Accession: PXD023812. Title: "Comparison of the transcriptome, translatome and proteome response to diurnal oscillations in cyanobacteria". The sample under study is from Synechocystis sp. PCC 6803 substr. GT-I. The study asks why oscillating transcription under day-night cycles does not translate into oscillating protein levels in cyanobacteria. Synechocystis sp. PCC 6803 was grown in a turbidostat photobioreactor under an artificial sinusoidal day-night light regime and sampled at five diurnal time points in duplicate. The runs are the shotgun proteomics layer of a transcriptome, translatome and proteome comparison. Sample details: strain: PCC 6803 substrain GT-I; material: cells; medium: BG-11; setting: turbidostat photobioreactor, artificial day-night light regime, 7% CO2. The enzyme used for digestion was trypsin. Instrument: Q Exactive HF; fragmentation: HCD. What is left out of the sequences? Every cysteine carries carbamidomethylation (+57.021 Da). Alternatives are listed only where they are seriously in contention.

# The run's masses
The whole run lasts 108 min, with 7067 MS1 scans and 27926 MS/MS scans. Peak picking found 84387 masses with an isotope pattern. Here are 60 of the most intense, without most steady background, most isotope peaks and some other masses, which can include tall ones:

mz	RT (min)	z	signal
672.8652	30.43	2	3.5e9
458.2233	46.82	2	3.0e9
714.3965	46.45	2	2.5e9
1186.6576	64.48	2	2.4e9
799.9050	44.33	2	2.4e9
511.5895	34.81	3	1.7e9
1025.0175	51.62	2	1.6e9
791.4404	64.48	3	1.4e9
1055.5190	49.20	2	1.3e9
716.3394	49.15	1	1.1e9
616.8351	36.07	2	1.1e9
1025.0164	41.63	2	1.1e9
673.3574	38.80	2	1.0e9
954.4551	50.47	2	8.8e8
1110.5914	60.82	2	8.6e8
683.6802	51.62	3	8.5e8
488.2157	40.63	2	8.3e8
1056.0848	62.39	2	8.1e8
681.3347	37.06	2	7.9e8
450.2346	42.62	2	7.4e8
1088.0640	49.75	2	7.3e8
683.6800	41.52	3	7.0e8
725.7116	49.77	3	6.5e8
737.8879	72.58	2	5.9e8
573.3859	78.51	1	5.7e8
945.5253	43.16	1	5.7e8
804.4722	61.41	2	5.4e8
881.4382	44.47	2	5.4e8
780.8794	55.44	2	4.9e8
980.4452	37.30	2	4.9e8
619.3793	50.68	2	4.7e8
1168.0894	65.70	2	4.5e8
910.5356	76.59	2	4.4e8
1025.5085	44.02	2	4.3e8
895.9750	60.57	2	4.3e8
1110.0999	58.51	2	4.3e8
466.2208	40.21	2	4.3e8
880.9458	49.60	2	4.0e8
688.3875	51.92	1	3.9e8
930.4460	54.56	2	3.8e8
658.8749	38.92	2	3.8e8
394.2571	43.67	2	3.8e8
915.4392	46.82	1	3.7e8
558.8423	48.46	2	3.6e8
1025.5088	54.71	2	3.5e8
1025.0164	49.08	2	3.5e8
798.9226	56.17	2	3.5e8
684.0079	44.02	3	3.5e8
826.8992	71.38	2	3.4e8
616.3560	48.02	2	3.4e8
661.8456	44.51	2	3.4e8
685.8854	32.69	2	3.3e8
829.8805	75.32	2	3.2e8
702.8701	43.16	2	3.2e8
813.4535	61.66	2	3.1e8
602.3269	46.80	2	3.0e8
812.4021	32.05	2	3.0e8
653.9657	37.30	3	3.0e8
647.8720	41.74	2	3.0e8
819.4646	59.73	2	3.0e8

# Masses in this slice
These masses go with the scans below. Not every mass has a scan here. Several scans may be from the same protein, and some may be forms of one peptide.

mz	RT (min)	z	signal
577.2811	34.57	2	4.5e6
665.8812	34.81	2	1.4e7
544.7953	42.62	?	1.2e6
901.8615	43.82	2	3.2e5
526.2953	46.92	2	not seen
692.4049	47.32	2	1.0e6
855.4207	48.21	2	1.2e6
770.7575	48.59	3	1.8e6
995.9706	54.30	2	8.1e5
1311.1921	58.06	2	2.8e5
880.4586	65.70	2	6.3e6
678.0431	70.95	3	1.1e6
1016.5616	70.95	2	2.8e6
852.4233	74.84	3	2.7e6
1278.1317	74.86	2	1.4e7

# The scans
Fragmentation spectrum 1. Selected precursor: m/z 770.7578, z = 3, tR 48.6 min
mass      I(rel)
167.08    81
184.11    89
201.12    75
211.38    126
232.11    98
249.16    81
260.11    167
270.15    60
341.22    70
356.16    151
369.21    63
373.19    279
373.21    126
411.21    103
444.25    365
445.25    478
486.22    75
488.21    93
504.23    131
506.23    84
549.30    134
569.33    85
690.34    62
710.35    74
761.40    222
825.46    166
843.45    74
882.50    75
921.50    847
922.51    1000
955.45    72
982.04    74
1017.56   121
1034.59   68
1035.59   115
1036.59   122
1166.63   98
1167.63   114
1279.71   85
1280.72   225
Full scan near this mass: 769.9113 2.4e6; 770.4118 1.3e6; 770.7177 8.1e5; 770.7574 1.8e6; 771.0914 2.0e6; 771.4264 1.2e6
Hits:
#1 YLAAELGPQNIRVN(deam)GISAGPIR [0.50]
#2 YLAAELGPQN(deam)IRVNGISAGPIR [0.05]
#3 anything else [0.45]
From: Enoyl-[acyl-carrier-protein] reductase [NADH] FabI (fabI, P73016), if the peptide is right
Ions assigned under the best match:
* 249.16 = a2
* 825.46 = y16++
* 982.04 = y19++
* 1017.56 = y20++

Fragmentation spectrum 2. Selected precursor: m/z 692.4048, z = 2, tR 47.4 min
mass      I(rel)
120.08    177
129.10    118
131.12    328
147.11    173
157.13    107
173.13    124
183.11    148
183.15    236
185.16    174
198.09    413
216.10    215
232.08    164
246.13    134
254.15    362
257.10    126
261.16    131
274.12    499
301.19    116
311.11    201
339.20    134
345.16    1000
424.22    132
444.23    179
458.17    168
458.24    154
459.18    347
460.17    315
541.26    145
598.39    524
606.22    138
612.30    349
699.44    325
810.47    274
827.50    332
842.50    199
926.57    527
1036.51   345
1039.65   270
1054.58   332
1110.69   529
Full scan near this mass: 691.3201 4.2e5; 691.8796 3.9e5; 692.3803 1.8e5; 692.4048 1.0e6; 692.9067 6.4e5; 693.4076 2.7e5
Hits:
#1 ICALVQTPLQIK [0.99]
From: Sll1489 protein (sll1489, P74601)
Ions assigned:
* 129.10 = y1-H2O
* 147.11 = y1
* 232.08 = int. CA
* 246.13 = a2
* 274.12 = b2
* 339.20 = int. PLQ
* 345.16 = b3
* 444.23 = int. CALV
* 458.24 = b4
* 598.39 = y5
* 699.44 = y6
* 810.47 = y7-NH3
* 827.50 = y7
* 926.57 = y8
* 1039.65 = y9
* 1110.69 = y10
Further peaks fit a co-eluting peptide: GSALPDPDSALVLK, charge 2, m/z 691.88; its peaks: b3 216.10, b6 541.26, y8 842.50, y10 1054.58

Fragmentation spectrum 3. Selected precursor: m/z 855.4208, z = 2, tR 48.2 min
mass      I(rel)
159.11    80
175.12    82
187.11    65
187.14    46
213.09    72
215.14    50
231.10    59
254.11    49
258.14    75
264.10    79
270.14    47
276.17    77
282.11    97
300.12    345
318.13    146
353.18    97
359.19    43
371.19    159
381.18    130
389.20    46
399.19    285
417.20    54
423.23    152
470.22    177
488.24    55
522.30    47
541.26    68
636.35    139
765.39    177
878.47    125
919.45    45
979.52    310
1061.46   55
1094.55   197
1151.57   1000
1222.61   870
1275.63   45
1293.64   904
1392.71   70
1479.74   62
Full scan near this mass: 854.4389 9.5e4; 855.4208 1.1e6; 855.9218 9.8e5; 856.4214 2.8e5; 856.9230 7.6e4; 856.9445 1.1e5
Hits:
#1 ETSVAAGDTLENVFTR [0.99]
From: Slr1272 protein (slr1272, P74184)
Ions assigned:
* 159.11 = int. SV-CO
* 175.12 = y1
* 187.11 = int. SV
* 187.14 = int. TL-CO
* 213.09 = b2-H2O
* 215.14 = int. TL
* 231.10 = b2
* 258.14 = int. SVA
* 276.17 = y2
* 300.12 = b3-H2O
* 318.13 = b3
* 359.19 = int. TSVA
* 389.20 = a4
* 399.19 = b4-H2O
* 417.20 = b4
* 423.23 = y3
* 470.22 = b5-H2O
* 488.24 = b5
* 522.30 = y4
* 541.26 = b6-H2O
* 636.35 = y5
* 765.39 = y6
* 878.47 = y7
* 979.52 = y8
* 1094.55 = y9
* 1151.57 = y10
* 1222.61 = y11
* 1275.63 = y12-H2O
* 1293.64 = y12
* 1392.71 = y13
* 1479.74 = y14

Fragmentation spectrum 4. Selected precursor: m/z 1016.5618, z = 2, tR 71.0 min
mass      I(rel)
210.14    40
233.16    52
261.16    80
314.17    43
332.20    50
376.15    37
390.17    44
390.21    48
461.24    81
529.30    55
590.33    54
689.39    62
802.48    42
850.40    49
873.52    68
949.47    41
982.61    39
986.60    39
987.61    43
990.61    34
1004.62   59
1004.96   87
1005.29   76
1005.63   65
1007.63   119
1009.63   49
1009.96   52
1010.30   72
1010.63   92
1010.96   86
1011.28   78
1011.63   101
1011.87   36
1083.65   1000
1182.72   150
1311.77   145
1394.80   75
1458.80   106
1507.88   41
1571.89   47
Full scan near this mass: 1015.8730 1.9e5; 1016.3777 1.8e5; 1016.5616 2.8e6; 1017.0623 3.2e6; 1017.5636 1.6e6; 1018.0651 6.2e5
Hits:
#1 FLAELM(ox)EVPIAIVSLGASR [0.99]
From: Adenylosuccinate synthetase (purA, P73290)
Ions assigned:
* 233.16 = a2
* 261.16 = b2
* 314.17 = int. LAE
* 332.20 = b3
* 376.15 = int. M(ox)EV
* 390.17 = int. ELM(ox)
* 390.21 = y4
* 461.24 = b4
* 590.33 = y6
* 689.39 = y7
* 802.48 = y8
* 850.40 = b7
* 873.52 = y9
* 949.47 = b8
* 986.60 = y10
* 987.61 = y10 isotope
* 1083.65 = y11
* 1182.72 = y12
* 1311.77 = y13
* 1394.80 = y14-CH4SO
* 1458.80 = y14
* 1507.88 = y15-CH4SO
* 1571.89 = y15

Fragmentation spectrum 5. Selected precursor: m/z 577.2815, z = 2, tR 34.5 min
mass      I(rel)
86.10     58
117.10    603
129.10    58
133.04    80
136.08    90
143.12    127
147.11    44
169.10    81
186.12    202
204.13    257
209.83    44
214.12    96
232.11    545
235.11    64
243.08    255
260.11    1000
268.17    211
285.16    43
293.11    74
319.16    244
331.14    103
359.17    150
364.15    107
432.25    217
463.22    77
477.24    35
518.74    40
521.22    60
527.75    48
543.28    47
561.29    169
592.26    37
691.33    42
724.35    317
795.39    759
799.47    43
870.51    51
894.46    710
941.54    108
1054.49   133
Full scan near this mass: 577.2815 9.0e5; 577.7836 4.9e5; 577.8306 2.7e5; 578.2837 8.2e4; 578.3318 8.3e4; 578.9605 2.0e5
Hits:
#1 VCVAYELDGK [0.99]
From: Adenylosuccinate synthetase (purA, P73290)
Ions assigned:
* 86.10 = immonium L/I
* 129.10 = y1-H2O
* 133.04 = immonium C(cam)
* 136.08 = immonium Y
* 147.11 = y1
* 186.12 = y2-H2O
* 204.13 = y2
* 232.11 = a2
* 235.11 = int. AY
* 260.11 = b2
* 293.11 = int. YE
* 319.16 = y3
* 331.14 = int. CVA
* 359.17 = b3
* 364.15 = int. AYE
* 432.25 = y4
* 463.22 = int. VAYE
* 477.24 = int. AYEL
* 518.74 = y9-H2O++
* 521.22 = int. YELD
* 527.75 = y9++
* 543.28 = y5-H2O
* 561.29 = y5
* 724.35 = y6
* 795.39 = y7
* 894.46 = y8
* 1054.49 = y9

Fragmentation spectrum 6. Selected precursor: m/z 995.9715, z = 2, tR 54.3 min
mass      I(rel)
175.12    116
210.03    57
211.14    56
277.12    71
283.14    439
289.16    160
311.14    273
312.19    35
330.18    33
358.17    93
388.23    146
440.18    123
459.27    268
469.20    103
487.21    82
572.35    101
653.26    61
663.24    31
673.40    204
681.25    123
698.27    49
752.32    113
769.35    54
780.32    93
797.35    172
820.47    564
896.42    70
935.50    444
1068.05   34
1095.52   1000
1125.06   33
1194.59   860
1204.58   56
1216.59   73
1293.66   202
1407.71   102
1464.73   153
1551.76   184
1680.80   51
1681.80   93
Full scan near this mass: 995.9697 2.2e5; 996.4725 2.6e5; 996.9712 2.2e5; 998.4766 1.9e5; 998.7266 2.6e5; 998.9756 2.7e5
Hits:
#1 YFESGNVVCN(deam)FTLAVNR [0.99]
From: Single-stranded DNA-binding protein 1 (ssb, Q55499)
Ions assigned:
* 175.12 = y1
* 277.12 = int. FE
* 283.14 = a2
* 289.16 = y2
* 311.14 = b2
* 358.17 = int. SGNV
* 388.23 = y3
* 440.18 = b3
* 459.27 = y4
* 572.35 = y5
* 673.40 = y6
* 681.25 = b6-NH3
* 698.27 = b6
* 769.35 = a7
* 780.32 = b7-NH3
* 797.35 = b7
* 820.47 = y7
* 896.42 = b8
* 935.50 = y8
* 1095.52 = y9
* 1194.59 = y10
* 1293.66 = y11
* 1407.71 = y12
* 1464.73 = y13
* 1551.76 = y14
* 1680.80 = y15
* 1681.80 = y15 isotope

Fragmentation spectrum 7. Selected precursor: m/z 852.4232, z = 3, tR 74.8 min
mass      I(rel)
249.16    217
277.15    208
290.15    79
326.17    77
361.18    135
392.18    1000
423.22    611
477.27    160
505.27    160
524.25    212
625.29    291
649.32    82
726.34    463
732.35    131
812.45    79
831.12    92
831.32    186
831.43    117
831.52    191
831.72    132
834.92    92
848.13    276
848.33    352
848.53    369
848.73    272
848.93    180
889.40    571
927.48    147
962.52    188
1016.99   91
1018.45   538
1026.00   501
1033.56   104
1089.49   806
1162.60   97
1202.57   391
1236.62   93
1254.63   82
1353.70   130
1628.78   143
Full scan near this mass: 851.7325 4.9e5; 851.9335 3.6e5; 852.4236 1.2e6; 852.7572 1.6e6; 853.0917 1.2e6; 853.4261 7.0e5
Hits:
#1 LYDLPPLDPETVIAEYTTYADR [0.99]
From: Adenylosuccinate synthetase (purA, P73290)
Ions assigned:
* 249.16 = a2
* 277.15 = b2
* 290.15 = y2
* 326.17 = int. DLP
* 361.18 = y3
* 392.18 = b3
* 423.22 = int. DLPP
* 477.27 = a4
* 505.27 = b4
* 524.25 = y4
* 625.29 = y5
* 649.32 = int. PPLDPE
* 726.34 = y6
* 812.45 = b7
* 889.40 = y7
* 927.48 = b8
* 1016.99 = y18-H2O++
* 1018.45 = y8
* 1026.00 = y18++
* 1089.49 = y9
* 1202.57 = y10
* 1236.62 = b11-H2O
* 1254.63 = b11
* 1353.70 = b12
* 1628.78 = y14

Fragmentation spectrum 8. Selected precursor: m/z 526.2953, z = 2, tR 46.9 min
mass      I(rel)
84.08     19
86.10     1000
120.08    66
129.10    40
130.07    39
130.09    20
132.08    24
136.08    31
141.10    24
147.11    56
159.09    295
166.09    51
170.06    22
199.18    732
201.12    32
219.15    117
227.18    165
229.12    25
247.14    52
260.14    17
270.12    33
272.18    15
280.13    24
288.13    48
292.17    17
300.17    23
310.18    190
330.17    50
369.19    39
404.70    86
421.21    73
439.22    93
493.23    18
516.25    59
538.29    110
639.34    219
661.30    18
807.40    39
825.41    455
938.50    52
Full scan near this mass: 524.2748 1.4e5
Hits:
#1 LLWTVEYK [0.99]
From: Adenylosuccinate synthetase (purA, P73290)
Ions assigned:
* 84.08 = immonium K-NH3
* 86.10 = immonium L/I
* 129.10 = y1-H2O
* 130.09 = y1-NH3
* 136.08 = immonium Y
* 147.11 = y1
* 159.09 = immonium W
* 199.18 = a2
* 201.12 = int. TV
* 227.18 = b2
* 229.12 = int. VE
* 260.14 = int. WT-CO
* 270.12 = int. WT-H2O
* 272.18 = int. LW-CO
* 288.13 = int. WT
* 292.17 = y2-H2O
* 300.17 = int. LW
* 310.18 = y2
* 330.17 = int. TVE
* 404.70 = y6-NH3++
* 421.21 = y3-H2O
* 439.22 = y3
* 493.23 = int. TVEY
* 516.25 = int. WTVE
* 538.29 = y4
* 639.34 = y5
* 807.40 = y6-H2O
* 825.41 = y6
* 938.50 = y7

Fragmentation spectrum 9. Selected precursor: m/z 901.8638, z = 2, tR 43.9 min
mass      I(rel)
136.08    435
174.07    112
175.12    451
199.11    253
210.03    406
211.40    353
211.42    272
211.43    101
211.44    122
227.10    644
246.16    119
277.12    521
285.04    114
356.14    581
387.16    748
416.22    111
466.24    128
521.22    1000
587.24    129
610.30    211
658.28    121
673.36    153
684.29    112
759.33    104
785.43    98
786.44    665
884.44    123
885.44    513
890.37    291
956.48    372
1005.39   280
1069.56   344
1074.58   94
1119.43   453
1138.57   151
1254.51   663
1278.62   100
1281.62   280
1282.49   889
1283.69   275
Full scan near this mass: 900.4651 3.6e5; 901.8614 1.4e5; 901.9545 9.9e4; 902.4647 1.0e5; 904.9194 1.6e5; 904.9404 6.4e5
Hits:
#1 RDN(deam)AEATMN(deam)NYPEEF [0.90]
From: Single-stranded DNA-binding protein 1 (ssb, Q55499)
Ions assigned:
* 136.08 = immonium Y
* 277.12 = y2-H2O
* 356.14 = int. PEE
* 387.16 = b3
* 521.22 = y4
* 587.24 = b5
* 658.28 = b6
* 684.29 = y5
* 759.33 = b7
* 890.37 = b8
* 1005.39 = b9
* 1119.43 = b10
* 1254.51 = a11
* 1282.49 = b11

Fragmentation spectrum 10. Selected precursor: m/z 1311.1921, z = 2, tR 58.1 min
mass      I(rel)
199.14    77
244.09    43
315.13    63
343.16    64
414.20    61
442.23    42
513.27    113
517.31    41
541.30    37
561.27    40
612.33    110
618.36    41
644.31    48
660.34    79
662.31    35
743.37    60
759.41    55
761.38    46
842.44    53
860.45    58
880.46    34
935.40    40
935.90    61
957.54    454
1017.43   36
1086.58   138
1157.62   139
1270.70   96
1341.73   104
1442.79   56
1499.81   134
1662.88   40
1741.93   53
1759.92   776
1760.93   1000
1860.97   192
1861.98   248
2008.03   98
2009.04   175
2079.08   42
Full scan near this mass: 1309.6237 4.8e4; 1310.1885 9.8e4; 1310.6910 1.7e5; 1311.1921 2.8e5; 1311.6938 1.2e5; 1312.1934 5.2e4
Hits:
#1 VVVDQAFTPYGTALAEPELTTQLR at M+2 [0.99]
From: Glucosylglycerol-phosphate synthase (ggpS, P74258)
Ions assigned:
* 199.14 = b2
* 244.09 = int. DQ
* 315.13 = int. DQA
* 343.16 = int. VDQ
* 414.20 = int. VDQA
* 442.23 = int. VVDQ
* 517.31 = y4
* 541.30 = b5
* 612.33 = b6
* 618.36 = y5
* 759.41 = b7
* 842.44 = b8-H2O
* 860.45 = b8
* 880.46 = y16++
* 957.54 = y8
* 1086.58 = y9
* 1157.62 = y10
* 1270.70 = y11
* 1341.73 = y12
* 1442.79 = y13
* 1499.81 = y14
* 1662.88 = y15
* 1741.93 = y16-H2O
* 1860.97 = y17
* 1861.98 = y17 isotope
* 2008.03 = y18
* 2009.04 = y18 isotope
* 2079.08 = y19

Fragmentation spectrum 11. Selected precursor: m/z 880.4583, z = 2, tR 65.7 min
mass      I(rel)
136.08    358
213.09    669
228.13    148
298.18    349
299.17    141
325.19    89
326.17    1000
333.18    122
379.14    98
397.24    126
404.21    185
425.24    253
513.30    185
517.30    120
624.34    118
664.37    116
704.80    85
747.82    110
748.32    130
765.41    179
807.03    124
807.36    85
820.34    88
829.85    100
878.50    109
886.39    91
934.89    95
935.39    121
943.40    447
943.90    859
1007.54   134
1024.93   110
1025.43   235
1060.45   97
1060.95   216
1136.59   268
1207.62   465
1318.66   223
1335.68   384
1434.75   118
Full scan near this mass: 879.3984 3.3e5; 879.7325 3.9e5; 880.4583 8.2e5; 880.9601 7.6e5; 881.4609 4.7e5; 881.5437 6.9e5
Hits:
#1 (+26)-EGLVQAEELTFLAADK [0.90]
From: Fluorescence recovery protein (frp, P74103)
Ions assigned:
* 213.09 = b2
* 228.13 = int. VQ
* 298.18 = a3
* 299.17 = int. VQA
* 326.17 = b3
* 333.18 = y3
* 397.24 = a4
* 404.21 = y4
* 425.24 = b4
* 517.30 = y5
* 624.34 = b6
* 664.37 = y6
* 765.41 = y7
* 878.50 = y8
* 1007.54 = y9
* 1136.59 = y10
* 1207.62 = y11
* 1318.66 = y12-NH3
* 1335.68 = y12
* 1434.75 = y13

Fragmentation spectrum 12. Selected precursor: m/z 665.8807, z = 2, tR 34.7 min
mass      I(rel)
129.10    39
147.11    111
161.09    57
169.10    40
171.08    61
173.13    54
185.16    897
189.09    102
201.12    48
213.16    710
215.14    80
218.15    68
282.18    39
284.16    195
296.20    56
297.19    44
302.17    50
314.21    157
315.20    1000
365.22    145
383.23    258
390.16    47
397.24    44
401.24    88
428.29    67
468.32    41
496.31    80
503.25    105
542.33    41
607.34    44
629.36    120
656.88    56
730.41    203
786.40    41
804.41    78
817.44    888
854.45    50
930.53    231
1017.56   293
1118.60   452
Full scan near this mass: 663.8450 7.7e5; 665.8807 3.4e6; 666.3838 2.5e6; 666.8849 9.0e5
Hits:
#1 VLTSISTSNIPAK [0.99]
From: Slr0144 protein (slr0144, P74443)
Ions assigned:
* 129.10 = y1-H2O
* 147.11 = y1
* 161.09 = int. TS-CO
* 169.10 = int. PA
* 171.08 = int. TS-H2O
* 185.16 = a2
* 189.09 = int. TS
* 201.12 = y2-NH3
* 213.16 = b2
* 215.14 = int. LT
* 218.15 = y2
* 282.18 = int. IPA
* 284.16 = int. LTS-H2O
* 296.20 = b3-H2O
* 297.19 = y3-H2O
* 302.17 = int. LTS
* 314.21 = b3
* 315.20 = y3
* 383.23 = b4-H2O
* 390.16 = int. STSN
* 401.24 = b4
* 428.29 = y4
* 496.31 = b5-H2O
* 542.33 = y5
* 607.34 = y12-H2O++
* 629.36 = y6
* 656.88 = prec-H2O++
* 730.41 = y7
* 817.44 = y8
* 930.53 = y9
* 1017.56 = y10
* 1118.60 = y11

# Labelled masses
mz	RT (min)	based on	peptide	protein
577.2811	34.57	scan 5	VCVAYELDGK	purA
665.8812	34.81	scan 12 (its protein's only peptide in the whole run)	VLTSISTSNIPAK	Slr0144 protein (P74443) (rests on one peptide)
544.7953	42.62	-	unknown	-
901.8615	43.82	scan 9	RDN(deam)AEATMN(deam)NYPEEF	ssb
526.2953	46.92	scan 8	LLWTVEYK	purA
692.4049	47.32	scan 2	ICALVQTPLQIK	Sll1489 protein (P74601)
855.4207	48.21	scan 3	ETSVAAGDTLENVFTR	Slr1272 protein (P74184)
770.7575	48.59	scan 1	YLAAELGPQNIRVN(deam)GISAGPIR (only a guess)	fabI, if the peptide is right
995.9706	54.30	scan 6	YFESGNVVCN(deam)FTLAVNR	ssb
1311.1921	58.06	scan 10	VVVDQAFTPYGTALAEPELTTQLR at M+2	ggpS
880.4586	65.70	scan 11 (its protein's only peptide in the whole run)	(+26)-EGLVQAEELTFLAADK	frp (rests on one peptide)
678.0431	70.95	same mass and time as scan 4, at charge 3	FLAELM(ox)EVPIAIVSLGASR	purA
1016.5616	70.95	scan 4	FLAELM(ox)EVPIAIVSLGASR	purA
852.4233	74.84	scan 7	LYDLPPLDPETVIAEYTTYADR	purA
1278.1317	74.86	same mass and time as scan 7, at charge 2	LYDLPPLDPETVIAEYTTYADR	purA

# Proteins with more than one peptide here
- Scans 4, 5, 7 and 8: 4 peptides of Adenylosuccinate synthetase (purA, P73290). These scans cover residues 161-168, 175-196, 343-352 and 400-418 of its 444 residues.
- Scans 6 and 9: 2 peptides of Single-stranded DNA-binding protein 1 (ssb, Q55499). These scans cover residues 20-36 and 107-121 of its 121 residues.